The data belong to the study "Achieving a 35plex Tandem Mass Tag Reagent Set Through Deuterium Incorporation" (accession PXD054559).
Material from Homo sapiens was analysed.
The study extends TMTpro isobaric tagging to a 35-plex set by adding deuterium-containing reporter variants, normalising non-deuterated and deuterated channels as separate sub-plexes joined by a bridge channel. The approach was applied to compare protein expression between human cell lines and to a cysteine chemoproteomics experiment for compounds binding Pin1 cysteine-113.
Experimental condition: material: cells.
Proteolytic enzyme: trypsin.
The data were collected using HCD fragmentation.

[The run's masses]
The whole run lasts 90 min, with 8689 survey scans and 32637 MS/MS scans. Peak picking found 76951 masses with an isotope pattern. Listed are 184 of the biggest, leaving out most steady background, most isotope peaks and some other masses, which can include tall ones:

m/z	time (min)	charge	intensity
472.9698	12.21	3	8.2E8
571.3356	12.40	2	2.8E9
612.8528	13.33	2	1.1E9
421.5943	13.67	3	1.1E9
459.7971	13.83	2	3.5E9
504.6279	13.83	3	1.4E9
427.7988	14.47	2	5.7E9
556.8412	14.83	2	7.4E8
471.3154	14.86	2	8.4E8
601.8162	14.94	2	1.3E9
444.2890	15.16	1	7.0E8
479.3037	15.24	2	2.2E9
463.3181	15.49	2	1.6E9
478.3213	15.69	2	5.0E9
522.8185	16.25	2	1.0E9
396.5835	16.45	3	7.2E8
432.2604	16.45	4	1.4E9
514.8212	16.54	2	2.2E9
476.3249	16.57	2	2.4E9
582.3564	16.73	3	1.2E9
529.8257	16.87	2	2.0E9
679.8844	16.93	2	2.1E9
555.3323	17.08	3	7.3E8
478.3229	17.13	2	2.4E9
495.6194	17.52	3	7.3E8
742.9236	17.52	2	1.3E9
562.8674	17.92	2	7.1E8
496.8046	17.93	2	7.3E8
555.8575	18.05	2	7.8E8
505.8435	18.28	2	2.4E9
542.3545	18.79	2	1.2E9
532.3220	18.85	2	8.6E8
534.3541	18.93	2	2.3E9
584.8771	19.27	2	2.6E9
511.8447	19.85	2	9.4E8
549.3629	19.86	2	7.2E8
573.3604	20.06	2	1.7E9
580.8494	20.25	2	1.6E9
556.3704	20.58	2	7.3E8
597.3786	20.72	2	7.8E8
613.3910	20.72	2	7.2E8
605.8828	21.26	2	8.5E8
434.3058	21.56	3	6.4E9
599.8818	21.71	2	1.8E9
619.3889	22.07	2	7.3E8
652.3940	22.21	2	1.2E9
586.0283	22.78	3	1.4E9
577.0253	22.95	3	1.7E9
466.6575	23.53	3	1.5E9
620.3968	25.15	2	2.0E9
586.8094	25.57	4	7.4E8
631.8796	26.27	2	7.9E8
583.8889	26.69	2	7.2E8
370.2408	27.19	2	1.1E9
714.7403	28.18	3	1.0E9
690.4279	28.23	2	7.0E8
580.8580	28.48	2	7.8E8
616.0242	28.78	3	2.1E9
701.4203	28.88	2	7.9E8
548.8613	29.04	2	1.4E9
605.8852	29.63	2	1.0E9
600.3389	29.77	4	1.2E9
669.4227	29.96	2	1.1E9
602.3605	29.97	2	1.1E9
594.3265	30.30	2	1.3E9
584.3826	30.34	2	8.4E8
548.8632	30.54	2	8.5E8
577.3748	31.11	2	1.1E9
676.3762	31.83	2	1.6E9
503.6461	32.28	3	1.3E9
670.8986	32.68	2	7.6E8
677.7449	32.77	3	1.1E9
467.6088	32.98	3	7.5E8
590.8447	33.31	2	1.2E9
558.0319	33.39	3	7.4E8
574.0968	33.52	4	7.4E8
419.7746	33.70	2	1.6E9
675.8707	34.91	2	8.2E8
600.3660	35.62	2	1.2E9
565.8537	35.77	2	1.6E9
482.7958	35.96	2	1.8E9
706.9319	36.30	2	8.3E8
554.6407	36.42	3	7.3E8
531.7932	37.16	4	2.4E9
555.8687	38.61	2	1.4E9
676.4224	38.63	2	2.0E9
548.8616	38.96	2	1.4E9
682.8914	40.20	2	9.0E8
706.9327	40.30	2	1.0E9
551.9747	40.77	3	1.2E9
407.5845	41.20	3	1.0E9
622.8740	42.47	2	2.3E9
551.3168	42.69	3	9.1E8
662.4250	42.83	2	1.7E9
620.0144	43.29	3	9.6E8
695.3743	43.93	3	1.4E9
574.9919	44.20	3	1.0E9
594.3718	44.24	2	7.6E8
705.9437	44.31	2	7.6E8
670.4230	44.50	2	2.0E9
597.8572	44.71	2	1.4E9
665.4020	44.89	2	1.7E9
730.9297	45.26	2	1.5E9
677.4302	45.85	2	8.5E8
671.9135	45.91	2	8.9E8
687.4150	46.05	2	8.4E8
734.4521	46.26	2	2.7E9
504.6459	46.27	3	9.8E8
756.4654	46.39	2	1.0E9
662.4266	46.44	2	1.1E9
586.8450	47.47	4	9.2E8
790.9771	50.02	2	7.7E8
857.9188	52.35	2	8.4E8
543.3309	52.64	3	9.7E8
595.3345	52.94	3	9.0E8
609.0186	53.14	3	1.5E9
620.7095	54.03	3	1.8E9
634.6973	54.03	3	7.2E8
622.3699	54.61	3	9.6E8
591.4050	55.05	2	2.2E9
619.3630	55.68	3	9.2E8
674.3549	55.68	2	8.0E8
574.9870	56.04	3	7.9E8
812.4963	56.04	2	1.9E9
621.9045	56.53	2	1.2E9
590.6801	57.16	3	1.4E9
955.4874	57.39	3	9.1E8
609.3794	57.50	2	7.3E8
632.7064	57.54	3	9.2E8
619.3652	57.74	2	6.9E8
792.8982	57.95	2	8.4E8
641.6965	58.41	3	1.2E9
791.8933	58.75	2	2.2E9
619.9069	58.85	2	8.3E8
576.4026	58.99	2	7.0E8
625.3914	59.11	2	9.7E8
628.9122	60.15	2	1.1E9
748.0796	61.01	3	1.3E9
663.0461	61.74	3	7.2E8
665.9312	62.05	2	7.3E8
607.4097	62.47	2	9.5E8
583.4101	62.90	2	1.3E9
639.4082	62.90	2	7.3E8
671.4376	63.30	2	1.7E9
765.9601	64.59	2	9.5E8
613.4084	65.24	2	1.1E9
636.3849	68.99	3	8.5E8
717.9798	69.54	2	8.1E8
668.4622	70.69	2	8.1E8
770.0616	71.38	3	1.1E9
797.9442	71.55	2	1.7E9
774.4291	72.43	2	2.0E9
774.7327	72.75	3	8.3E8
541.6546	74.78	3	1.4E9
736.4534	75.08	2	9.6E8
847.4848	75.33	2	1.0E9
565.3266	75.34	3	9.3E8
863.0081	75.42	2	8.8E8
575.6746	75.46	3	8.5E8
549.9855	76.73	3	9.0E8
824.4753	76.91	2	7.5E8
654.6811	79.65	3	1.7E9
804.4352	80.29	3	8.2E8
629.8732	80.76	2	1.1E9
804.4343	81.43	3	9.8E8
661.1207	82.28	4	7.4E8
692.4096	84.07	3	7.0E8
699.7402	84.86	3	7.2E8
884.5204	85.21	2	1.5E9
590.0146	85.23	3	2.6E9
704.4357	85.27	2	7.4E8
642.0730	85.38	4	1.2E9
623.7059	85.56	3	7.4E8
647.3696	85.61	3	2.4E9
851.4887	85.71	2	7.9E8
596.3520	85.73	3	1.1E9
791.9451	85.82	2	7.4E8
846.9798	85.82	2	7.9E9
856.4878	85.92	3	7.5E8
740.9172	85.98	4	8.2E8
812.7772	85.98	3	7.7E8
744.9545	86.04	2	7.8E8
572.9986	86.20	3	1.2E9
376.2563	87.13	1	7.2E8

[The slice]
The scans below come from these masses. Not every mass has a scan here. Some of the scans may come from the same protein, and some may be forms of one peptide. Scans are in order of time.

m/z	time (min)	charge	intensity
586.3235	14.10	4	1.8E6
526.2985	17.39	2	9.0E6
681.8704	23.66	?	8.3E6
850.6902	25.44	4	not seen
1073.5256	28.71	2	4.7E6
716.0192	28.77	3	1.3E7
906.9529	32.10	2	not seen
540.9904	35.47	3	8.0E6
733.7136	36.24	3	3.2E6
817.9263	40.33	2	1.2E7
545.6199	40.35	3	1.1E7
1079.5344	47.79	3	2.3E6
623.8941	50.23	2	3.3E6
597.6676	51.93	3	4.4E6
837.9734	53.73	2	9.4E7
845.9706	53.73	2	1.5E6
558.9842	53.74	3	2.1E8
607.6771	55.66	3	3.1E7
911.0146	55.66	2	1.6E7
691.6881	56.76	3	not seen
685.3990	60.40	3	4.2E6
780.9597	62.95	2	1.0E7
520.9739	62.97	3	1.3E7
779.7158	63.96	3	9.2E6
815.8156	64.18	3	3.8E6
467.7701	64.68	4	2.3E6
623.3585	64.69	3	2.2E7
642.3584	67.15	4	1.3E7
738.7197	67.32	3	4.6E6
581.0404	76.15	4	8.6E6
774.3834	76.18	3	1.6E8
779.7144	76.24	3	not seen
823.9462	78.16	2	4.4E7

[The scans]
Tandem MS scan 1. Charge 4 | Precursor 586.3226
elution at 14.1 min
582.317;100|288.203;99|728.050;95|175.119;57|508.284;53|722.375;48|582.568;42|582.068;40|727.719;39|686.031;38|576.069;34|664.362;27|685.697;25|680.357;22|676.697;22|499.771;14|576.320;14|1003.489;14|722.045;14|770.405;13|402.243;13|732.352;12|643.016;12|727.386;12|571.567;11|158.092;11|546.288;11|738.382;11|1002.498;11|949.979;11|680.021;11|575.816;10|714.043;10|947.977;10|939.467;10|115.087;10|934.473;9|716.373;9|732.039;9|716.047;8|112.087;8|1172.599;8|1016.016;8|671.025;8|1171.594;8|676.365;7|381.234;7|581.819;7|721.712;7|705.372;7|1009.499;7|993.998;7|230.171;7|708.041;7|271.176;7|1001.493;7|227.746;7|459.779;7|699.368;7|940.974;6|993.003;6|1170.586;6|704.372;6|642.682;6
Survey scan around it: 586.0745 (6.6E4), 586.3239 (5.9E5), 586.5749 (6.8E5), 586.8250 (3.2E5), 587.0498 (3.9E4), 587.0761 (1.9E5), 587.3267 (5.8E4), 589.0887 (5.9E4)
Leading candidate: [+304.2071]-RGERPDYK[+304.2071]GEEELR
Est. probability: 90%
From: Serine/arginine repetitive matrix protein 2 (SRRM2, Q9UQ35)
Identified fragments: Imm-R-NH3 (112.087), y1-NH3+ (158.092), y1+ (175.119), y2-NH3+ (271.176), y2+ (288.203), b4++ (402.243), b6-NH3++ (499.771), b6++ (508.284), y4+ (546.288), precursor-H2O++++ (581.819), precursor-NH3++++ (582.068), precursor-NH3++++ isotope (582.317), precursor-NH3++++ 2nd isotope (582.568), b11+++ (642.682), b11+++ isotope (643.016), y8++ (664.362), b12+++ (685.697), b12+++ isotope (686.031), y6+ (732.352), y10++ (770.405)

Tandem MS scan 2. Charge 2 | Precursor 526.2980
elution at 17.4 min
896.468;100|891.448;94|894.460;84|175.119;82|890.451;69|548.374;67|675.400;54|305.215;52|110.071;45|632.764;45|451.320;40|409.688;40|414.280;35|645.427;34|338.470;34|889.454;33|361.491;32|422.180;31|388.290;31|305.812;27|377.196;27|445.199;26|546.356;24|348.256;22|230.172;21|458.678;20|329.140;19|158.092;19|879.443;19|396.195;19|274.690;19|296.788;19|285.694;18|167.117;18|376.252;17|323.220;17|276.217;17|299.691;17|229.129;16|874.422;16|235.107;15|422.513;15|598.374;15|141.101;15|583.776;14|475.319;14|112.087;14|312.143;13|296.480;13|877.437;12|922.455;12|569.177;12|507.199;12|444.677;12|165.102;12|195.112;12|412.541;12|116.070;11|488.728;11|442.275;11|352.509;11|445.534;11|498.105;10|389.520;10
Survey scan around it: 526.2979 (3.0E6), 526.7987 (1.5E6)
Leading candidate: no reliable match

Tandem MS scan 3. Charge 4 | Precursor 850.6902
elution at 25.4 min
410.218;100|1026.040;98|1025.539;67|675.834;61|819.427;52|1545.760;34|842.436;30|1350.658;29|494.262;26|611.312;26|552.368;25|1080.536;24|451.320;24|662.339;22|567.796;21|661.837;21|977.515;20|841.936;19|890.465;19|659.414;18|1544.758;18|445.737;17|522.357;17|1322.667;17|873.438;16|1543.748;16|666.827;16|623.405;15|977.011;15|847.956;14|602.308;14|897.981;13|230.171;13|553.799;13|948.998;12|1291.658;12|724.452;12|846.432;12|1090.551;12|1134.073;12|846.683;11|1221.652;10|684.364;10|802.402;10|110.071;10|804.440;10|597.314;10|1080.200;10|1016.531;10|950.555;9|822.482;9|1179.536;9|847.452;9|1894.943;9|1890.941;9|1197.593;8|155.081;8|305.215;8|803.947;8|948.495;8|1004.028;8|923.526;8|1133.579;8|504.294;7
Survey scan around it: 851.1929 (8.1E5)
Leading candidate: [+304.2071]-RGEGDAPFSEPGTTSTQRPSSPETATK[+304.2071]
Est. probability: 99%
From: Serine/arginine repetitive matrix protein 2 (SRRM2, Q9UQ35)
Identified fragments: internal PG (155.081), whole tag (305.215), b5++ (410.218), b6++ (445.737), y1+ (451.320), b7++ (494.262), y2+ (552.368), y8-H2O++ (553.799), b8++ (567.796), b9-H2O++ (602.308), b9++ (611.312), y3+ (623.405), b10-H2O++ (666.827), b10++ (675.834), y4+ (724.452), b5-NH3+ (802.402), y12++ (803.947), b5+ (819.427), precursor-NH3++++ (846.432), precursor-NH3++++ isotope (846.683), y13++ (847.452), y13++ isotope (847.956), b6-NH3+ (873.438), b6+ (890.465), y14++ (897.981), y15++ (948.495), y15++ isotope (948.998), y6+ (950.555), y16++ (977.011), y16++ isotope (977.515), y17-H2O++ (1016.531), y17++ (1025.539), y17++ isotope (1026.040), y19++ (1133.579), y19++ isotope (1134.073), a10+ (1322.667), b10+ (1350.658)

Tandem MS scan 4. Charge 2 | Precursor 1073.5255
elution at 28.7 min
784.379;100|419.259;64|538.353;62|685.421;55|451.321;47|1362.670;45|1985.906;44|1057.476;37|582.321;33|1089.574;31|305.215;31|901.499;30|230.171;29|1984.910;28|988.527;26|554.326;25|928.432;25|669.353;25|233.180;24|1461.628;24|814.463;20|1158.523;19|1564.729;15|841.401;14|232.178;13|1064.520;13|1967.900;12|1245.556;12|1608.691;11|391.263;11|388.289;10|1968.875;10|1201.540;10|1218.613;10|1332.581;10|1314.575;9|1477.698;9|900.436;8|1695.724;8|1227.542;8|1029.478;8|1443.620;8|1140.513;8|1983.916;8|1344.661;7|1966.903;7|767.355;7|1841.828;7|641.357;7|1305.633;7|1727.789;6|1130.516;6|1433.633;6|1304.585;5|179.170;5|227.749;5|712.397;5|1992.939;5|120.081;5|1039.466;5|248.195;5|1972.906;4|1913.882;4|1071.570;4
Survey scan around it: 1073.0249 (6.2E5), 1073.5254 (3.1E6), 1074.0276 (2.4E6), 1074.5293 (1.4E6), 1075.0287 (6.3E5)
Leading candidate: [+304.2071]-NYSDGSETSSEFSK[+304.2071]
Est. probability: 99%
From: Oxysterol-binding protein-related protein 3 (OSBPL3, Q9H4L5)
Identified fragments: Imm-F (120.081), whole tag (305.215), a1+ (391.263), b1+ (419.259), y1+ (451.321), y2+ (538.353), a2+ (554.326), b2+ (582.321), a3+ (641.357), b3+ (669.353), y3+ (685.421), b4-NH3+ (767.355), b4+ (784.379), y4+ (814.463), b5+ (841.401), a6+ (900.436), y5+ (901.499), b6+ (928.432), y6+ (988.527), a7+ (1029.478), b7-H2O+ (1039.466), b7+ (1057.476), precursor-H2O++ (1064.520), y7-H2O+ (1071.570), y7+ (1089.574), b8-H2O+ (1140.513), b8+ (1158.523), y8+ (1218.613), b9-H2O+ (1227.542), b9+ (1245.556), a10+ (1304.585), b10-H2O+ (1314.575), b10+ (1332.581), y10-H2O+ (1344.661), y10+ (1362.670), a11+ (1433.633), b11-H2O+ (1443.620), b11+ (1461.628), y11+ (1477.698), y12+ (1564.729), b12+ (1608.691), b13+ (1695.724), y13+ (1727.789)

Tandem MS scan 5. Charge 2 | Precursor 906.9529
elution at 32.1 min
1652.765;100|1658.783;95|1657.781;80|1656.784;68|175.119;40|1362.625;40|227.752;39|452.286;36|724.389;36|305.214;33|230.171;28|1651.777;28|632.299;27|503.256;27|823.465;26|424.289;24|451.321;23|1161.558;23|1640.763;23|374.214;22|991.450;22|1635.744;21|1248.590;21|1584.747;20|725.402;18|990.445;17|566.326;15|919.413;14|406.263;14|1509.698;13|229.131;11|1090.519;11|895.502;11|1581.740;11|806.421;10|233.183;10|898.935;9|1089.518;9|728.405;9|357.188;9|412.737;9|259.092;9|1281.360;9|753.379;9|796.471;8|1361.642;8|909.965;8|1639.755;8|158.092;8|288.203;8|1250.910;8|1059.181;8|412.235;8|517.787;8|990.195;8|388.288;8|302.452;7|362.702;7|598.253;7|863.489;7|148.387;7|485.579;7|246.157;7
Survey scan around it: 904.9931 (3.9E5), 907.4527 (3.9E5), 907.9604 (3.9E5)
Leading candidate: [+304.2071]-FNSAVASAEEEQAR
Est. probability: 99%
From: Golgin subfamily A member 2 (GOLGA2, Q08379) (or a close relative)
Identified fragments: y1-NH3+ (158.092), y1+ (175.119), y2-NH3+ (229.131), y2+ (246.157), whole tag (305.214), y3-NH3+ (357.188), y3+ (374.214), a1+ (424.289), b1+ (452.286), y4+ (503.256), b2+ (566.326), y5+ (632.299), b4+ (724.389), b5+ (823.465), y8+ (919.413), y9+ (990.445), y10+ (1089.518), y10+ isotope (1090.519), y13+ (1361.642)

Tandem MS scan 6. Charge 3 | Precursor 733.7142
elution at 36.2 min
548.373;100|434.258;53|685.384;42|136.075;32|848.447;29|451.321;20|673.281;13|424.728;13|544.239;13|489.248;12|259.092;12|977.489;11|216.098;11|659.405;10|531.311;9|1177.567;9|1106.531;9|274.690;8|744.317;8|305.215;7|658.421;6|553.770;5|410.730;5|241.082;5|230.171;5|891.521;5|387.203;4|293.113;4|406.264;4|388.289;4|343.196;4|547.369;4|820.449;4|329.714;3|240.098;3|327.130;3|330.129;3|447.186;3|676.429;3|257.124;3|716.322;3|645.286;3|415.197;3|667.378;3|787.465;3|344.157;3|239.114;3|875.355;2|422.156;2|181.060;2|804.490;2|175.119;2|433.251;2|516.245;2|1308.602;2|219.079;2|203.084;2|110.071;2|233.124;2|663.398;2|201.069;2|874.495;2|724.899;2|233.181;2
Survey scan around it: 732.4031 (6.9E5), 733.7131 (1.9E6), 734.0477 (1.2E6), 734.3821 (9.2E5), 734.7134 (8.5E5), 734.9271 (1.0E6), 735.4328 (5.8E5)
Leading candidate: [+304.2071]-EPPGYEEAMSQQPK[+304.2071]
Est. probability: 99%
From: Myocardin-related transcription factor A (MRTFA, Q969V6)
Identified fragments: Imm-Y (136.075), internal MS-H2O (201.069), internal AM (203.084), internal SQ (216.098), internal MS (219.079), internal EE-H2O (241.082), internal QQ (257.124), internal EE (259.092), y2++ (274.690), internal YE (293.113), whole tag (305.215), internal EEA (330.129), internal SQQ (344.157), a1+ (406.264), internal PPGY (415.197), internal YEE (422.156), b1+ (434.258), internal PGYE (447.186), y1+ (451.321), b2+ (531.311), internal PPGYE (544.239), y2+ (548.373), y3-H2O+ (658.421), y3-NH3+ (659.405), b4-H2O+ (667.378), internal PPGYEE (673.281), y3+ (676.429), b4+ (685.384), y4-NH3+ (787.465), y4+ (804.490), a5+ (820.449), b5+ (848.447), y5-NH3+ (874.495), y5+ (891.521), b6+ (977.489), b7+ (1106.531), b8+ (1177.567), b9+ (1308.602)

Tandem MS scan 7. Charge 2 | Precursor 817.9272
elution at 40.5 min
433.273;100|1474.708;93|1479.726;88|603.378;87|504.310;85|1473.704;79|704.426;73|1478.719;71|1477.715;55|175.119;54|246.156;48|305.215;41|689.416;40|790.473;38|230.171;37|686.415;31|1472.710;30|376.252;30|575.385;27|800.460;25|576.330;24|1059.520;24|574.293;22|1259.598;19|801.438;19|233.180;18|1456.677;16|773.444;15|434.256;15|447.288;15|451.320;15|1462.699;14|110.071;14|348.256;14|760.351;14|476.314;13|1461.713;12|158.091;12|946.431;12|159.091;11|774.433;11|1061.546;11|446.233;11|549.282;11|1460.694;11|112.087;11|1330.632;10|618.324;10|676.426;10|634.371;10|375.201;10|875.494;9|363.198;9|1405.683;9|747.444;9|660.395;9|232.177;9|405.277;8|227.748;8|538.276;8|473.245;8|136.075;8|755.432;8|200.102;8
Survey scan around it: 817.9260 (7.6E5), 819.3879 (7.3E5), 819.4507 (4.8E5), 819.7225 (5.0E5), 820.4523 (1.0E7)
Leading candidate: [+304.2071]-AAELWGEQAEAR
Est. probability: 99%
From: Golgin subfamily A member 2 (GOLGA2, Q08379)
Identified fragments: Imm-R-NH3 (112.087), y1-NH3+ (158.091), Imm-W (159.091), y1+ (175.119), y2+ (246.156), whole tag (305.215), a1+ (348.256), y3+ (375.201), b1+ (376.252), y4+ (446.233), b2+ (447.288), y5+ (574.293), b3+ (576.330), b4+ (689.416), y7+ (760.351), b5+ (875.494), y8+ (946.431), y9+ (1059.520), y11+ (1259.598)

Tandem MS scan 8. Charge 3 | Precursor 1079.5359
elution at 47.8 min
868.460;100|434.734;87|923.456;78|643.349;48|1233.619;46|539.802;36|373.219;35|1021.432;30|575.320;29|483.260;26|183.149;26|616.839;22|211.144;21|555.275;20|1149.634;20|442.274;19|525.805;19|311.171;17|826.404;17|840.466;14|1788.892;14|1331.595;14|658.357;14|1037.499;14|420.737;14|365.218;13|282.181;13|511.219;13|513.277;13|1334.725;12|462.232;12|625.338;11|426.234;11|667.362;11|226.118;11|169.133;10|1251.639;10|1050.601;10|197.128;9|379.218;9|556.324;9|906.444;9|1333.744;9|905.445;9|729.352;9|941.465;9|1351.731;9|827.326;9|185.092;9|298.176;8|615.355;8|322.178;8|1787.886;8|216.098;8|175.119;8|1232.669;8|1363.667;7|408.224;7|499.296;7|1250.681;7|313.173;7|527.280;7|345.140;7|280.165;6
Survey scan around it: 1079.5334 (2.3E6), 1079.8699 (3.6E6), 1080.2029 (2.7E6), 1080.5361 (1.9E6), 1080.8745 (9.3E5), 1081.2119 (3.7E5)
Leading candidate: [+304.2071]-HGGSPQPLATTPLSQEPVNPPSEAS[+79.9663]PTR
Est. probability: 98%
From: Serine/arginine repetitive matrix protein 2 (SRRM2, Q9UQ35)
Identified fragments: internal PV-CO (169.133), y1+ (175.119), internal PL-CO (183.149), internal SP (185.092), internal PV (197.128), internal PL (211.144), internal SQ (216.098), internal PQ (226.118), internal PLS-H2O (280.165), internal PLA (282.181), internal PLS (298.176), internal PVN (311.171), b4-H2O++ (313.173), b4++ (322.178), internal SQE (345.140), y3+ (373.219), internal PVNP (408.224), internal PLSQ (426.234), b6++ (434.734), b1+ (442.274), y9-H3PO4++ (462.232), b7++ (483.260), b2+ (499.296), y9++ (511.219), y5-H3PO4+ (513.277), b8++ (539.802), internal PLSQE (555.275), b9++ (575.320), a4+ (615.355), b10-H2O++ (616.839), b4-H2O+ (625.338), b4+ (643.349), b11-H2O++ (667.362), y7-H3PO4+ (729.352), y8-H3PO4+ (826.404), y7+ (827.326), a6+ (840.466), b6+ (868.460), y9-H3PO4+ (923.456), y9+ (1021.432), y10-H3PO4+ (1037.499), b9+ (1149.634), b10-H2O+ (1232.669), y12-H3PO4+ (1233.619), b10+ (1250.681), y12+ (1331.595), b11+ (1351.731), y17-H3PO4+ (1787.886), y17-H3PO4+ isotope (1788.892)

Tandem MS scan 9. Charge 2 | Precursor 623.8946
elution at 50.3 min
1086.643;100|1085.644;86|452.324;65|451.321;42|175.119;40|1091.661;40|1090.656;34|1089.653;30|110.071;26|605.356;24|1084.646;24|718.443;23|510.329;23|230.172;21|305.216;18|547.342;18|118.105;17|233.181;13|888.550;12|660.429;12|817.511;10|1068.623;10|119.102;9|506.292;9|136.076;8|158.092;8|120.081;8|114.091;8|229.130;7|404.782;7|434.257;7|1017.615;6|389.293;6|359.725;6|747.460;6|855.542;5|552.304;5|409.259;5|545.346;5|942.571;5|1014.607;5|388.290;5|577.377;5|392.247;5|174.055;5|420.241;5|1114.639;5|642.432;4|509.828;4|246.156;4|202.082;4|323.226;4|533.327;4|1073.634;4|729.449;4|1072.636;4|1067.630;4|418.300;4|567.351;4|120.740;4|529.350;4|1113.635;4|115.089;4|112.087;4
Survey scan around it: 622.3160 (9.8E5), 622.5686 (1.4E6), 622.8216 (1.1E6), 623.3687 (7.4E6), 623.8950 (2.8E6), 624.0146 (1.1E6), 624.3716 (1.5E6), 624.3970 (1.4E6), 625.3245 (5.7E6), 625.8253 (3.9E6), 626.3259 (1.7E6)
Leading candidate: [+304.2071]-SNVIVALAR
Est. probability: 99%
From: Sortilin-related receptor (SORL1, Q92673)
Identified fragments: Imm-R-NH3 (112.087), y1-NH3+ (158.092), y1+ (175.119), y2-NH3+ (229.130), y2+ (246.156), whole tag (305.216), b1+ (392.247), b2+ (506.292), y5+ (529.350), b3+ (605.356), y6+ (642.432), b4+ (718.443), b5+ (817.511), y8+ (855.542), b6+ (888.550)

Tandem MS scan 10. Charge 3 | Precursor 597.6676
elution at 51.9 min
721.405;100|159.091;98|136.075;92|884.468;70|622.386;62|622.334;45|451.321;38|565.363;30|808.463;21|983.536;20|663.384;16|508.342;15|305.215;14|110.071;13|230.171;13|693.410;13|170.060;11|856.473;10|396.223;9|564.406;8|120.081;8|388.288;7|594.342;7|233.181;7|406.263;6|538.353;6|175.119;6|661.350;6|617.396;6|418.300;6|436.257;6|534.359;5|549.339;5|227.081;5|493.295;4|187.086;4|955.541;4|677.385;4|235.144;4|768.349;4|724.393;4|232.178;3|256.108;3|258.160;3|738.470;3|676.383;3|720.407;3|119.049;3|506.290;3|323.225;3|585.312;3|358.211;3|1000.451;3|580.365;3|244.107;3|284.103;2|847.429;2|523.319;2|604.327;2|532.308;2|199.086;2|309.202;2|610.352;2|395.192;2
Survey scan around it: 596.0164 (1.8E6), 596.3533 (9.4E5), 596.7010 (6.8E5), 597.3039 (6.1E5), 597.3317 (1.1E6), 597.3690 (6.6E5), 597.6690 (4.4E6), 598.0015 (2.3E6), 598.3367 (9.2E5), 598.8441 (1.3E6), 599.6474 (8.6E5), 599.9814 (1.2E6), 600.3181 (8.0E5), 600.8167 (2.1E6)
Leading candidate: [+304.2071]-TSEVYVWGGGK[+304.2071]
Est. probability: 99%
From: Serine/threonine-protein kinase Nek9 (NEK9, Q8TD19)
Identified fragments: Imm-Y (136.075), Imm-W (159.091), internal WG (244.107), whole tag (305.215), y5-NH3++ (396.223), b1+ (406.263), y1+ (451.321), b2+ (493.295), y2+ (508.342), y3+ (565.363), a3+ (594.342), b3-H2O+ (604.327), b3+ (622.334), y4+ (622.386), a4+ (693.410), b4+ (721.405), y5+ (808.463), a5+ (856.473), b5+ (884.468), a6+ (955.541), b6+ (983.536)

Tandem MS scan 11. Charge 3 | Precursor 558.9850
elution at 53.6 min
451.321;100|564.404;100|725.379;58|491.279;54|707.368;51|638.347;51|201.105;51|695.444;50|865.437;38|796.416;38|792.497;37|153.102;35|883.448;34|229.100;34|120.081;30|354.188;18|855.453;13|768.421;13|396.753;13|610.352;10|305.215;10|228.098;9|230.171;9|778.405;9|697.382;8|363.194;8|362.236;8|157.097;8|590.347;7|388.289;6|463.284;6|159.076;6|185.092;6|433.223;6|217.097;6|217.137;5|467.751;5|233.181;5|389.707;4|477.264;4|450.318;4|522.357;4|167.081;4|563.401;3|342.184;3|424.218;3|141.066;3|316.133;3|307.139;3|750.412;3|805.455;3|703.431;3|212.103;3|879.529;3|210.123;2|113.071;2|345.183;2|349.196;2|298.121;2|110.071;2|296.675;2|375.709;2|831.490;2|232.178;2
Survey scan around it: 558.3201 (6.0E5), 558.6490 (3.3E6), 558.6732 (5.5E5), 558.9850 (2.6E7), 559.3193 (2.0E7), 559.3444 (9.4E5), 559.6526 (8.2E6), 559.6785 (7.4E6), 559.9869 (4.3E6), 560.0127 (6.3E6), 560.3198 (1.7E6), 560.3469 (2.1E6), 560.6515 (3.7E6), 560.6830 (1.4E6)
Leading candidate: [+304.2071]-GEFSASPMLK[+304.2071]
Est. probability: 99%
From: Serine/arginine repetitive matrix protein 2 (SRRM2, Q9UQ35)
Identified fragments: Imm-F (120.081), internal SA-H2O (141.066), internal SP-CO (157.097), internal SA (159.076), internal SP-H2O (167.081), internal SP (185.092), internal PM-CO (201.105), internal PM (229.100), internal SPM-H2O (298.121), whole tag (305.215), internal SPM (316.133), internal PML (342.184), b1+ (362.236), y4++ (396.753), y1+ (451.321), a2+ (463.284), b2+ (491.279), y2+ (564.404), a3+ (610.352), b3+ (638.347), y3+ (695.444), a4+ (697.382), b4-H2O+ (707.368), b4+ (725.379), a5+ (768.421), b5-H2O+ (778.405), y4+ (792.497), b5+ (796.416), a6+ (855.453), b6-H2O+ (865.437), y5+ (879.529), b6+ (883.448)

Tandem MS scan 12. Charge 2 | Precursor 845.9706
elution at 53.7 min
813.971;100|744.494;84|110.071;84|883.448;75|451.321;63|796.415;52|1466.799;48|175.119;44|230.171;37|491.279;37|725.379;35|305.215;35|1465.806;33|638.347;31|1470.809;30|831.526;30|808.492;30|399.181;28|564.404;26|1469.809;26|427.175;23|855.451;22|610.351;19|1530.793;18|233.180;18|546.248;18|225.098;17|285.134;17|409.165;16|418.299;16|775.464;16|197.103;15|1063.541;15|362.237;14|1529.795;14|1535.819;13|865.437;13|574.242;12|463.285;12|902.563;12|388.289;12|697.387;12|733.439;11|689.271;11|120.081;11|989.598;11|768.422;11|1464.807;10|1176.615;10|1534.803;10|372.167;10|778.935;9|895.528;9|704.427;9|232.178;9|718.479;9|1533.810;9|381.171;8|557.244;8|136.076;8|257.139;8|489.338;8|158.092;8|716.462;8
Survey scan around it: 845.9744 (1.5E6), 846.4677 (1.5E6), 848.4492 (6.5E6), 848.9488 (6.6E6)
Compared with scan 11, this peptide measures about 15.99 Da heavier. Recurring here: that scan's b1+, b2+, b3+, b4+, b5+, b6+, y1+ and y2+. Moved by the same mass: that scan's y4+ to 808.492, y5+ to 895.528.
Leading candidate: [+304.2071]-GEFSASPM[+15.9949]LK[+304.2071]
Est. probability: 99%
From: Serine/arginine repetitive matrix protein 2 (SRRM2, Q9UQ35)
Identified fragments: Imm-F (120.081), whole tag (305.215), b1+ (362.237), y1+ (451.321), a2+ (463.285), b2+ (491.279), y2+ (564.404), a3+ (610.351), b3+ (638.347), a4+ (697.387), b4+ (725.379), y4-CH4SO+ (744.494), a5+ (768.422), b5+ (796.415), y4+ (808.492), precursor-CH4SO++ (813.971), y5-CH4SO+ (831.526), a6+ (855.451), b6-H2O+ (865.437), b6+ (883.448), y5+ (895.528), y6-CH4SO+ (902.563), y7-CH4SO+ (989.598), b8-CH4SO+ (1063.541), b9-CH4SO+ (1176.615)

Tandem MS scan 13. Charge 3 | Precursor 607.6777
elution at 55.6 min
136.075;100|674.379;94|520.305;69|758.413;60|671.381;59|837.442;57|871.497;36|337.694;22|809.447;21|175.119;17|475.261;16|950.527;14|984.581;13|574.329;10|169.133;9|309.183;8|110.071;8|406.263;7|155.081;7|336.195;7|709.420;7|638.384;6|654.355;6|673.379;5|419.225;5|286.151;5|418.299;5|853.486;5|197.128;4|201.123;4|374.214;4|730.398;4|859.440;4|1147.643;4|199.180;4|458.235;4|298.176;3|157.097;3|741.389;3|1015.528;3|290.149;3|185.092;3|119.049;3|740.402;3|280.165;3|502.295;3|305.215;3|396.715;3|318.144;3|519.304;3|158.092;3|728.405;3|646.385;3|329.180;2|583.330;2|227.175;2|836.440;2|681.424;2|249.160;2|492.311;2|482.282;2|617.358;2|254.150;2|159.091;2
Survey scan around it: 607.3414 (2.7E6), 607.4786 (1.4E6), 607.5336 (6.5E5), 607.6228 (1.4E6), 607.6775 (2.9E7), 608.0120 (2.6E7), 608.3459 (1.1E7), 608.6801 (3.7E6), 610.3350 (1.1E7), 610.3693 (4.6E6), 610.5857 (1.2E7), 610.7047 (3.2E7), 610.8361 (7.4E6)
Leading candidate: [+304.2071]-TNPGYLLSPVTAQR
Est. probability: 99%
From: Phosphatidylinositol 4-phosphate 3-kinase C2 domain-containing subunit alpha (PIK3C2A, O00443)
Identified fragments: Imm-Y (136.075), internal PG (155.081), internal SP-CO (157.097), y1-NH3+ (158.092), internal PV-CO (169.133), y1+ (175.119), internal SP (185.092), internal PV (197.128), internal LL-CO (199.180), internal LS (201.123), internal LL (227.175), internal LSP-H2O (280.165), y2-NH3+ (286.151), internal LSP (298.176), whole tag (305.215), internal PGY (318.144), y6++ (336.195), y3+ (374.214), b1+ (406.263), y4-NH3+ (458.235), y4+ (475.261), a2+ (492.311), b2-H2O+ (502.295), b2+ (520.305), y5+ (574.329), b3+ (617.358), a4+ (646.385), y6-NH3+ (654.355), y6+ (671.381), b4+ (674.379), y7-H2O+ (740.402), y7-NH3+ (741.389), y7+ (758.413), a5+ (809.447), b5+ (837.442), y8-H2O+ (853.486), y8+ (871.497), b6+ (950.527), y9+ (984.581), y10+ (1147.643)

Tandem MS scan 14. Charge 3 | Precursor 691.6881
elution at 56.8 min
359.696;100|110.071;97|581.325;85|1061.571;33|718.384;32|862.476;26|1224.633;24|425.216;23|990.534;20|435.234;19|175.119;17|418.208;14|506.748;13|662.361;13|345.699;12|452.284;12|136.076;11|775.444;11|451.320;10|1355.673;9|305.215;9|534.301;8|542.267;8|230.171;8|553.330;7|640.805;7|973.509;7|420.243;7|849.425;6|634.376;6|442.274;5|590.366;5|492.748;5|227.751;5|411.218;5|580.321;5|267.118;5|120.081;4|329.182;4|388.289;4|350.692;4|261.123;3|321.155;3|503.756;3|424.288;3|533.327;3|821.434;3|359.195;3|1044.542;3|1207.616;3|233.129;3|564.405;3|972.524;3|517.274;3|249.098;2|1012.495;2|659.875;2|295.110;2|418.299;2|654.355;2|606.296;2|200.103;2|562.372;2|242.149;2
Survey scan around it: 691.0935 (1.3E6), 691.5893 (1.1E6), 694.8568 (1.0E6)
Leading candidate: [+304.2071]-FEHMYAQSLQVPYR
Est. probability: 99%
From: ATP-dependent translocase ABCB1 (ABCB1, P08183)
Identified fragments: Imm-H (110.071), Imm-F (120.081), Imm-Y (136.076), y1+ (175.119), internal AQ (200.103), internal PY-CO (233.129), internal LQ (242.149), internal PY (261.123), internal MY-CO (267.118), internal MY (295.110), whole tag (305.215), y2-NH3+ (321.155), internal QSL (329.182), b3-H2O++ (350.692), b3++ (359.696), y3-NH3+ (418.208), a1+ (424.288), b4++ (425.216), y3+ (435.234), b1+ (452.284), b5++ (506.748), y4-NH3+ (517.274), y4+ (534.301), b6++ (542.267), a2+ (553.330), b2+ (581.325), b7++ (606.296), b8-H2O++ (640.805), y5+ (662.361), b3+ (718.384), y6+ (775.444), a4+ (821.434), b4+ (849.425), y7+ (862.476), y8-H2O+ (972.524), y8-NH3+ (973.509), y8+ (990.534), b5+ (1012.495), y9-NH3+ (1044.542), y9+ (1061.571), y10-NH3+ (1207.616), y10+ (1224.633), y11+ (1355.673)

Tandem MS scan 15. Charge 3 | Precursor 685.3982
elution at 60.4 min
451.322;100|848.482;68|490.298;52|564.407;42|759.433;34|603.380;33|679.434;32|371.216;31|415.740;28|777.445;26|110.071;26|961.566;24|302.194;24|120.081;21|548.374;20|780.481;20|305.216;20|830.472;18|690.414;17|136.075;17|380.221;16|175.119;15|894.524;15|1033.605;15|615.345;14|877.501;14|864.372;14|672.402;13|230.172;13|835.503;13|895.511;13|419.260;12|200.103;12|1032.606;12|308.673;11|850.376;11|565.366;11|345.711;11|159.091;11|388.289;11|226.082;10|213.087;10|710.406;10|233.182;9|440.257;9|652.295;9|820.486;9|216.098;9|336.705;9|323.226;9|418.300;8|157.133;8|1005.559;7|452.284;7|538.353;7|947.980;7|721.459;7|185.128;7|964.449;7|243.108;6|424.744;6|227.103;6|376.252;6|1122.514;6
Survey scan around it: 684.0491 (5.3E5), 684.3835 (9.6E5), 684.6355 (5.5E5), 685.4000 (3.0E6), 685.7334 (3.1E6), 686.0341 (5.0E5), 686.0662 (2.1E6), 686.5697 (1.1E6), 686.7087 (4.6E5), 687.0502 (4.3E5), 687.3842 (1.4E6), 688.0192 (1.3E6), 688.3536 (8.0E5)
Leading candidate: [+304.2071]-NALSSALAQNTDLK[+304.2071]
Est. probability: 99%
From: Oxysterol-binding protein-related protein 3 (OSBPL3, Q9H4L5)
Identified fragments: internal AL-CO (157.133), internal AL (185.128), internal AQ (200.103), internal NT (216.098), internal QN (243.108), whole tag (305.216), b1+ (419.260), y1+ (451.322), b2+ (490.298), y2+ (564.407), b3+ (603.380), b4-H2O+ (672.402), y3+ (679.434), b4+ (690.414), b5-H2O+ (759.433), b5+ (777.445), y4+ (780.481), a6+ (820.486), b6-H2O+ (830.472), b6+ (848.482), y5-NH3+ (877.501), y5+ (894.524), b7+ (961.566), y6-NH3+ (1005.559), b8+ (1032.606), b8+ isotope (1033.605)

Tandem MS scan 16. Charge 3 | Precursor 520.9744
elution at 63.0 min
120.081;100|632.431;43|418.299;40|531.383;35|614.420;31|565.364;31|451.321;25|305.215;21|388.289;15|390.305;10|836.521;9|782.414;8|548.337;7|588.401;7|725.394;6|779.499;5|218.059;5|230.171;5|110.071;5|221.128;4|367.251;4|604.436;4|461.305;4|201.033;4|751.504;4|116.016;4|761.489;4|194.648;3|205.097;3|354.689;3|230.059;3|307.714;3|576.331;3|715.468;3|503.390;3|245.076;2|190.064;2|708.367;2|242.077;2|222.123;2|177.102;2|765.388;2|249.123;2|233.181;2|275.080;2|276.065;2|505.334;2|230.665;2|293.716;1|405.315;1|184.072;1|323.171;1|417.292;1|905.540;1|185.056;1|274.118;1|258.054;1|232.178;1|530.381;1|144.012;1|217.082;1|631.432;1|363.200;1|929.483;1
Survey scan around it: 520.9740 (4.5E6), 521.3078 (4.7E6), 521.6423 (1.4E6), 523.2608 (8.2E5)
Leading candidate: [+304.2071]-LLTFGC[+57.0215]NK[+304.2071]
Est. probability: 99%
From: Serine/threonine-protein kinase Nek9 (NEK9, Q8TD19)
Identified fragments: Imm-F (120.081), internal FG-CO (177.102), internal GC[+57.0215]-CO (190.064), internal FG (205.097), internal GC[+57.0215] (218.059), internal TF-CO (221.128), internal TF (249.123), internal C[+57.0215]N (275.080), whole tag (305.215), y3-NH3++ (354.689), y3++ (363.200), a1+ (390.305), b1+ (418.299), y1+ (451.321), a2+ (503.390), b2+ (531.383), y2-NH3+ (548.337), y2+ (565.364), a3+ (604.436), b3-H2O+ (614.420), b3+ (632.431), y3-NH3+ (708.367), y3+ (725.394), a4+ (751.504), b4-H2O+ (761.489), y4-NH3+ (765.388), b4+ (779.499), y4+ (782.414), b5+ (836.521), y5+ (929.483)

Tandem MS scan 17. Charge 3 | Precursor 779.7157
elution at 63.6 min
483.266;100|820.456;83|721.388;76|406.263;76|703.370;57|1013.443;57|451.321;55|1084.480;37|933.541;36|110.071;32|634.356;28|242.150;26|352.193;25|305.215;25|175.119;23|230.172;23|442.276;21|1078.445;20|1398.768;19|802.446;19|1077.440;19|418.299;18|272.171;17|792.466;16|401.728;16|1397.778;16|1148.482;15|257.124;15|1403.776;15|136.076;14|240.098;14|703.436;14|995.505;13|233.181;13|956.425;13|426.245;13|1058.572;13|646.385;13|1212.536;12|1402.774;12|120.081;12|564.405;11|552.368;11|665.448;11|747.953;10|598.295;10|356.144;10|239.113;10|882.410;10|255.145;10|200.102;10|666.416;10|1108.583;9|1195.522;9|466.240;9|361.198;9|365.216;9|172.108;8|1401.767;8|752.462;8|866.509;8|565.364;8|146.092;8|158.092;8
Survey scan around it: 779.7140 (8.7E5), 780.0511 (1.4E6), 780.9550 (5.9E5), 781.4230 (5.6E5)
Leading candidate: [+304.2071]-TPMSVLQQAGGSM[+15.9949]MDGPGPR
Est. probability: 55%
Close rivals: [+304.2071]-TPMSVLQQAGGSMM[+15.9949]DGPGPR 45%
From: Serine/arginine repetitive matrix protein 2 (SRRM2, Q9UQ35)
Identified fragments under the best match: y1-NH3+ (158.092), internal QA-CO (172.108), y1+ (175.119), internal QA (200.102), internal LQ (242.150), y2-NH3+ (255.145), internal QQ (257.124), y2+ (272.171), whole tag (305.215), b1+ (406.263), y4+ (426.245), y5-NH3+ (466.240), y5+ (483.266), y6+ (598.295), b3+ (634.356), b4-H2O+ (703.370), b4+ (721.388), a5+ (792.466), b5-H2O+ (802.446), b5+ (820.456), b6+ (933.541), y10-CH4SO+ (956.425), y11-CH4SO+ (1013.443), y11+ (1077.440), y11+ isotope (1078.445), y12-CH4SO+ (1084.480), y12+ (1148.482), y13-CH4SO+ (1212.536)

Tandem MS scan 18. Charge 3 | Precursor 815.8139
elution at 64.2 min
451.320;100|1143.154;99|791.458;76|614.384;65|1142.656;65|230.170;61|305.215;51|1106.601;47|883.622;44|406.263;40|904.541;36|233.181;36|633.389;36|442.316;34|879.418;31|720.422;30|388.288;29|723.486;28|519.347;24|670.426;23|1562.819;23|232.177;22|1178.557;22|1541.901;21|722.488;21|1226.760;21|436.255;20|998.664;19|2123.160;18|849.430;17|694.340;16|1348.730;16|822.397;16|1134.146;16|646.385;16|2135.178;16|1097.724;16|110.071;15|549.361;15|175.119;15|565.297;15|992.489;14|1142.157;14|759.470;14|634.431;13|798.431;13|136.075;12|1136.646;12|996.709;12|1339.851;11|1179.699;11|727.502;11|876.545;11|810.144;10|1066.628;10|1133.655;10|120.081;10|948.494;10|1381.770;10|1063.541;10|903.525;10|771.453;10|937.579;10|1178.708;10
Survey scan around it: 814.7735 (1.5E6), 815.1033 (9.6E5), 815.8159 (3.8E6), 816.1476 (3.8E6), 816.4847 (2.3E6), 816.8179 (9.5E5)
Leading candidate: [+304.2071]-MEEQGLADASLLK[+304.2071]K[+304.2071]
Est. probability: 99%
From: Ataxin-10 (ATXN10, Q9UBB4)
Identified fragments: whole tag (305.215), b1+ (436.255), y2++ (442.316), y1+ (451.320), b2+ (565.297), y6++ (634.431), b3+ (694.340), precursor-NH3+++ (810.144), b4+ (822.397), y11++ (876.545), b5+ (879.418), y2+ (883.622), y3+ (996.709), b7+ (1063.541), b8+ (1178.557), b12+ (1562.819)

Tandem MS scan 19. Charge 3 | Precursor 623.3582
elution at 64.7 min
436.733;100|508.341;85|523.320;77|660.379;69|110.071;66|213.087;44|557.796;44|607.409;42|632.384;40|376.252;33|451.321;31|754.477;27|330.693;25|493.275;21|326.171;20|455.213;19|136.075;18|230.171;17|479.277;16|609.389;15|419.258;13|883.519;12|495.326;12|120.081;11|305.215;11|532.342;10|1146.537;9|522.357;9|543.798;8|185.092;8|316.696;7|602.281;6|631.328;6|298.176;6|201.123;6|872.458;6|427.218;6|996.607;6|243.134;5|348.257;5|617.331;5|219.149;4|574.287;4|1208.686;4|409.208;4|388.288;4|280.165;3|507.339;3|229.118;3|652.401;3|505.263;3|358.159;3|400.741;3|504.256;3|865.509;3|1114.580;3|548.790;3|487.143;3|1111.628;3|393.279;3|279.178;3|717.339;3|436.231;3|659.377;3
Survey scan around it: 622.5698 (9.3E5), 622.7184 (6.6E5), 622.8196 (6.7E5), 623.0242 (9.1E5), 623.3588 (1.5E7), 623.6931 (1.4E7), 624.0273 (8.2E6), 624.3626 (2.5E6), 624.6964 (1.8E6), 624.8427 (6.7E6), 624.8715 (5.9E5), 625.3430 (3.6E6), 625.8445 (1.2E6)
Leading candidate: [+304.2071]-AFHPDLEFVGK[+304.2071]
Est. probability: 99%
From: Acyl-CoA 6-desaturase (FADS2, O95864)
Identified fragments: Imm-H (110.071), Imm-F (120.081), internal PD-CO (185.092), internal DL-CO (201.123), internal PD (213.087), internal DL (229.118), internal LE (243.134), whole tag (305.215), internal PDL (326.171), b3++ (330.693), a1+ (348.257), internal DLE (358.159), b1+ (376.252), b5++ (436.733), y1+ (451.321), internal PDLE (455.213), b6++ (493.275), a2+ (495.326), y2+ (508.341), b2+ (523.320), b7-H2O++ (548.790), b7++ (557.796), internal PDLEF (602.281), y3+ (607.409), b8++ (631.328), a3+ (632.384), b3+ (660.379), y4+ (754.477), y5-H2O+ (865.509), b5+ (872.458), y5+ (883.519), y6+ (996.607), y7+ (1111.628), b7+ (1114.580), y8+ (1208.686)

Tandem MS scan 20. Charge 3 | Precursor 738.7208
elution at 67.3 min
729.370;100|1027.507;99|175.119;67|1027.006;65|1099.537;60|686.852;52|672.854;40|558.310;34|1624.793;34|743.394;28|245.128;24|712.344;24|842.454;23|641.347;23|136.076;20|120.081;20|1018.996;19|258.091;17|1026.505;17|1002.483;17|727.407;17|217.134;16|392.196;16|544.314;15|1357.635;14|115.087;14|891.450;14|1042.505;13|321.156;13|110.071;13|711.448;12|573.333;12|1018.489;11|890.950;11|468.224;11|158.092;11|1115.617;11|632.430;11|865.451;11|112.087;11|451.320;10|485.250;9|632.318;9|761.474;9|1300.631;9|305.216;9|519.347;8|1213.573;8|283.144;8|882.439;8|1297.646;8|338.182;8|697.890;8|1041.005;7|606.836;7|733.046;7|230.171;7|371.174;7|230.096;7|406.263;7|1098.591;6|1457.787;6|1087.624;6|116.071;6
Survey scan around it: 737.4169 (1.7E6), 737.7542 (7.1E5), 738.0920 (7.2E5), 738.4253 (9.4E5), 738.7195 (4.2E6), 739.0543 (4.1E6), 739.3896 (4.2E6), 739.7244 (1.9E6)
Leading candidate: [+304.2071]-ERPGLGSNPC[+57.0215]IPFFYR
Est. probability: 99%
From: Golgin subfamily A member 2 (GOLGA2, Q08379)
Identified fragments: Imm-R-NH3 (112.087), Imm-F (120.081), Imm-Y (136.076), y1-NH3+ (158.092), y1+ (175.119), internal PF-CO (217.134), internal PC[+57.0215]-CO (230.096), internal PF (245.128), internal PC[+57.0215] (258.091), whole tag (305.216), y2-NH3+ (321.156), y2+ (338.182), internal PC[+57.0215]I (371.174), internal PFF (392.196), a1+ (406.263), y3-NH3+ (468.224), y3+ (485.250), b8++ (558.310), b2-NH3+ (573.333), b9++ (606.836), y4+ (632.318), b10++ (686.852), y5-NH3+ (712.344), b4-NH3+ (727.407), y5+ (729.370), precursor-NH3+++ (733.046), b11++ (743.394), y6+ (842.454), b13++ (865.451), y15-NH3++ (882.439), y15++ (890.950), y15++ isotope (891.450), y7+ (1002.483), a8+ (1087.624), b8-NH3+ (1098.591), y8+ (1099.537), b8+ (1115.617), y9+ (1213.573), y11+ (1357.635), y14+ (1624.793)

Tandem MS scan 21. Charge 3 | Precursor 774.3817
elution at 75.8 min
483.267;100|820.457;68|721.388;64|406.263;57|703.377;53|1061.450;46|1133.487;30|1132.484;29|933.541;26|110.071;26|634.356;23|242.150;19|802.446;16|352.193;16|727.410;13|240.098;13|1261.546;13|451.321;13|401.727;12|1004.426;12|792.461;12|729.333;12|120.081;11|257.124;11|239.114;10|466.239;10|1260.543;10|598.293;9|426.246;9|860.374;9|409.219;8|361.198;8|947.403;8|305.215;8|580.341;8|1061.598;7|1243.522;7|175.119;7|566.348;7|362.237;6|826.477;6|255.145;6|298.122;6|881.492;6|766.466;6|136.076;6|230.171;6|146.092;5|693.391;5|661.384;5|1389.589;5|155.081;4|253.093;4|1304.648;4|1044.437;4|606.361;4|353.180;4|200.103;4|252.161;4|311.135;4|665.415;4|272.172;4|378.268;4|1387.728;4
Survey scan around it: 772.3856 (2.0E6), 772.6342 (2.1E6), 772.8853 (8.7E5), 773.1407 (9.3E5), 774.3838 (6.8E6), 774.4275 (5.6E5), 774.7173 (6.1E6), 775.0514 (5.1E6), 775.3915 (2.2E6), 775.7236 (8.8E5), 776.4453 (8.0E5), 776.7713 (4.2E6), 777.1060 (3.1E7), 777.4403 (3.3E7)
Leading candidate: [+304.2071]-TPMSVLQQAGGSMMDGPGPR
Est. probability: 99%
From: Serine/arginine repetitive matrix protein 2 (SRRM2, Q9UQ35)
Identified fragments: internal GP (155.081), y1+ (175.119), internal QA (200.103), internal LQ (242.150), y2-NH3+ (255.145), internal QQ (257.124), y2+ (272.172), whole tag (305.215), a1+ (378.268), b1+ (406.263), y4-NH3+ (409.219), y4+ (426.246), y5-NH3+ (466.239), y5+ (483.267), y6+ (598.293), a3+ (606.361), b3+ (634.356), a4+ (693.391), b4-H2O+ (703.377), b4+ (721.388), y7+ (729.333), a5+ (792.461), b5-H2O+ (802.446), b5+ (820.457), y8+ (860.374), b6+ (933.541), y9+ (947.403), y10+ (1004.426), y11+ (1061.450), b7+ (1061.598), y12+ (1132.484), y12+ isotope (1133.487), y13-NH3+ (1243.522), y13+ (1260.543), y13+ isotope (1261.546)
Probably mixed in: [+304.2071]-GFAFVTFDDHDTVDK[+304.2071] [z=3] - y1+ (451.321), y2+ (566.348), b3+ (580.341), y3+ (665.415), b4+ (727.410), y4+ (766.466), b5+ (826.477), y5+ (881.492), b9+ (1304.648)

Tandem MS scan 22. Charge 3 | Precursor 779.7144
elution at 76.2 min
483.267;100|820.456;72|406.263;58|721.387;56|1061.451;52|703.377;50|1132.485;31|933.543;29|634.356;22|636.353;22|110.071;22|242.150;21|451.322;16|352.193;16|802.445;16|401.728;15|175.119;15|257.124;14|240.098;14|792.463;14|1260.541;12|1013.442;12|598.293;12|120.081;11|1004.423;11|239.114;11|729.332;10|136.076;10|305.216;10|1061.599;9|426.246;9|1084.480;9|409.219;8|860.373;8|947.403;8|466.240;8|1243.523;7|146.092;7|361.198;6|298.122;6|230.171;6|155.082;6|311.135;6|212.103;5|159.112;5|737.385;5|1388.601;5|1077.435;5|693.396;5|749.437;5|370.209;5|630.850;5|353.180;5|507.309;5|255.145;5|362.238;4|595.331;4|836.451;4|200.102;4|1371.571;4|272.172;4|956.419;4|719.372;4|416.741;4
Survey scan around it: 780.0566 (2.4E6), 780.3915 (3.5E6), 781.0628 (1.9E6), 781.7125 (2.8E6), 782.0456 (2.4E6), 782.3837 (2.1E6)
Compared with scan 21, the neutral mass is about 16.00 Da heavier. Recurring here: that scan's b6+, b7+, y1+, y2+, y4+, y5+, y6+ and y7+. Shifted by that mass: scan 21's y11+ to 1077.435.
Leading candidate: [+304.2071]-TPMSVLQQAGGSM[+15.9949]MDGPGPR
Est. probability: 95%
From: Serine/arginine repetitive matrix protein 2 (SRRM2, Q9UQ35)
Identified fragments: internal GP (155.082), y1+ (175.119), internal QA (200.102), internal GPG (212.103), internal LQ (242.150), y2-NH3+ (255.145), internal QQ (257.124), y2+ (272.172), whole tag (305.216), internal LQQ (370.209), b1+ (406.263), y4-NH3+ (409.219), y4+ (426.246), y5-NH3+ (466.240), y5+ (483.267), y6+ (598.293), b3+ (634.356), a4+ (693.396), b4-H2O+ (703.377), b4+ (721.387), y7+ (729.332), a5+ (792.463), b5-H2O+ (802.445), b5+ (820.456), b6+ (933.543), y10-CH4SO+ (956.419), y11-CH4SO+ (1013.442), b7+ (1061.599), y11+ (1077.435), y12-CH4SO+ (1084.480)

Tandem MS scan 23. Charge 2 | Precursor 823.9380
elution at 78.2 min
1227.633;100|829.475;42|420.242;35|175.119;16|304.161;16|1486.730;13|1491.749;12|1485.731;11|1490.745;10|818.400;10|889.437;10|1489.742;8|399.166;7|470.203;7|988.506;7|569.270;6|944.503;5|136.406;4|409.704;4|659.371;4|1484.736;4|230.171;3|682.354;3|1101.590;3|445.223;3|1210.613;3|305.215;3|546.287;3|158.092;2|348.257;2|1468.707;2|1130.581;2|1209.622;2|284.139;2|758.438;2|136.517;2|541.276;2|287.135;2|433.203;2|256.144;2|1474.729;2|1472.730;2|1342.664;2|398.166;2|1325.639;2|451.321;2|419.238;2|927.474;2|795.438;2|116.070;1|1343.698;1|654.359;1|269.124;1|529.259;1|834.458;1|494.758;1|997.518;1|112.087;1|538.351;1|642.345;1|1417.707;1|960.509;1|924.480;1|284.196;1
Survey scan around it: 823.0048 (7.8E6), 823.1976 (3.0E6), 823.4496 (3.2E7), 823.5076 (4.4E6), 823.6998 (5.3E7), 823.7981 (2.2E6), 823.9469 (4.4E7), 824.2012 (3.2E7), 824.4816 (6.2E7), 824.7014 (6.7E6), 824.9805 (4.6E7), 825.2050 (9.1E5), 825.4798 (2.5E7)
Leading candidate: [+304.2071]-DPWDAVLLEER
Est. probability: 99%
From: Phosphatidylinositol 4-phosphate 3-kinase C2 domain-containing subunit alpha (PIK3C2A, O00443)
Identified fragments: Imm-R-NH3 (112.087), y1-NH3+ (158.092), y1+ (175.119), internal PW-CO (256.144), internal PW (284.139), internal AVL (284.196), y2-NH3+ (287.135), y2+ (304.161), whole tag (305.215), internal PWD (399.166), b1+ (420.242), y3+ (433.203), internal PWDA (470.203), y4-NH3+ (529.259), y4+ (546.287), internal PWDAV (569.270), y5-NH3+ (642.345), y5+ (659.371), internal PWDAVL (682.354), y6+ (758.438), b4+ (818.400), y7+ (829.475), b5+ (889.437), y8-NH3+ (927.474), y8+ (944.503), a6+ (960.509), b6+ (988.506), b7+ (1101.590), y9+ (1130.581), y10-H2O+ (1209.622), y10-NH3+ (1210.613), y10+ (1227.633)

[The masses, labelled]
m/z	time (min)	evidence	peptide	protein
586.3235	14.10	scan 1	[+304.2071]-RGERPDYK[+304.2071]GEEELR	SRRM2
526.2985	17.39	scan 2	unknown	-
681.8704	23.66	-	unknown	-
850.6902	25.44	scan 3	[+304.2071]-RGEGDAPFSEPGTTSTQRPSSPETATK[+304.2071]	SRRM2
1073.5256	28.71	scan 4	[+304.2071]-NYSDGSETSSEFSK[+304.2071]	OSBPL3
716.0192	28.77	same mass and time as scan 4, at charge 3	[+304.2071]-NYSDGSETSSEFSK[+304.2071]	OSBPL3
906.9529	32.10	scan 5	[+304.2071]-FNSAVASAEEEQAR	GOLGA2 (or a close relative)
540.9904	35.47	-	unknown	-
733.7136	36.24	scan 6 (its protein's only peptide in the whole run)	[+304.2071]-EPPGYEEAMSQQPK[+304.2071]	MRTFA (rests on one peptide)
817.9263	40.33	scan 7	[+304.2071]-AAELWGEQAEAR	GOLGA2
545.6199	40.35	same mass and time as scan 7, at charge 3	[+304.2071]-AAELWGEQAEAR	GOLGA2
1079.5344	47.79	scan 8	[+304.2071]-HGGSPQPLATTPLSQEPVNPPSEAS[+79.9663]PTR	SRRM2
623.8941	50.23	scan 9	[+304.2071]-SNVIVALAR	SORL1
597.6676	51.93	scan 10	[+304.2071]-TSEVYVWGGGK[+304.2071]	NEK9
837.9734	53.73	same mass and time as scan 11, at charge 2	[+304.2071]-GEFSASPMLK[+304.2071]	SRRM2
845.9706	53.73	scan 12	[+304.2071]-GEFSASPM[+15.9949]LK[+304.2071]	SRRM2
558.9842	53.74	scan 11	[+304.2071]-GEFSASPMLK[+304.2071]	SRRM2
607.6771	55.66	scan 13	[+304.2071]-TNPGYLLSPVTAQR	PIK3C2A
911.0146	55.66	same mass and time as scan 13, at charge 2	[+304.2071]-TNPGYLLSPVTAQR	PIK3C2A
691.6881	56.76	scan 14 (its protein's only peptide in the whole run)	[+304.2071]-FEHMYAQSLQVPYR	ABCB1 (rests on one peptide)
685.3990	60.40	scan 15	[+304.2071]-NALSSALAQNTDLK[+304.2071]	OSBPL3
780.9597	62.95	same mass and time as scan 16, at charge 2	[+304.2071]-LLTFGC[+57.0215]NK[+304.2071]	NEK9
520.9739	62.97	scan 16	[+304.2071]-LLTFGC[+57.0215]NK[+304.2071]	NEK9
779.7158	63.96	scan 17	[+304.2071]-TPMSVLQQAGGSM[+15.9949]MDGPGPR (site uncertain)	SRRM2
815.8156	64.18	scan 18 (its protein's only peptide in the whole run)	[+304.2071]-MEEQGLADASLLK[+304.2071]K[+304.2071]	ATXN10 (rests on one peptide)
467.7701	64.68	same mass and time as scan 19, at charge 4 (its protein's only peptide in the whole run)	[+304.2071]-AFHPDLEFVGK[+304.2071]	FADS2 (rests on one peptide)
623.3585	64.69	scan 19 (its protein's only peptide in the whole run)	[+304.2071]-AFHPDLEFVGK[+304.2071]	FADS2 (rests on one peptide)
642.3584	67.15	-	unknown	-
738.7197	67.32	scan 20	[+304.2071]-ERPGLGSNPC[+57.0215]IPFFYR	GOLGA2
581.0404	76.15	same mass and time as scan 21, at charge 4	[+304.2071]-TPMSVLQQAGGSMMDGPGPR	SRRM2
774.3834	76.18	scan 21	[+304.2071]-TPMSVLQQAGGSMMDGPGPR	SRRM2
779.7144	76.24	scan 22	[+304.2071]-TPMSVLQQAGGSM[+15.9949]MDGPGPR	SRRM2
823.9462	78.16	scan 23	[+304.2071]-DPWDAVLLEER	PIK3C2A

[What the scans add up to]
- Scans 1, 3, 8, 11, 12, 17, 21 and 22: 5 peptides of Serine/arginine repetitive matrix protein 2 (SRRM2, Q9UQ35). These scans cover residues 30-43, 303-329, 374-401, 1119-1128 and 2144-2163 of its 2752 residues.
- Scans 4 and 15: 2 peptides of Oxysterol-binding protein-related protein 3 (OSBPL3, Q9H4L5). These scans cover residues 318-331 and 382-395 of its 887 residues.
- Scans 5, 7 and 20: 3 peptides of Golgin subfamily A member 2 (GOLGA2, Q08379). These scans cover residues 510-521, 740-753 and 975-990 of its 1002 residues. 1 of the peptides could also come from a close relative.
- Scans 10 and 16: 2 peptides of Serine/threonine-protein kinase Nek9 (NEK9, Q8TD19). These scans cover residues 346-356 and 618-625 of its 979 residues.
- Scans 13 and 23: 2 peptides of Phosphatidylinositol 4-phosphate 3-kinase C2 domain-containing subunit alpha (PIK3C2A, O00443). These scans cover residues 302-312 and 402-415 of its 1686 residues.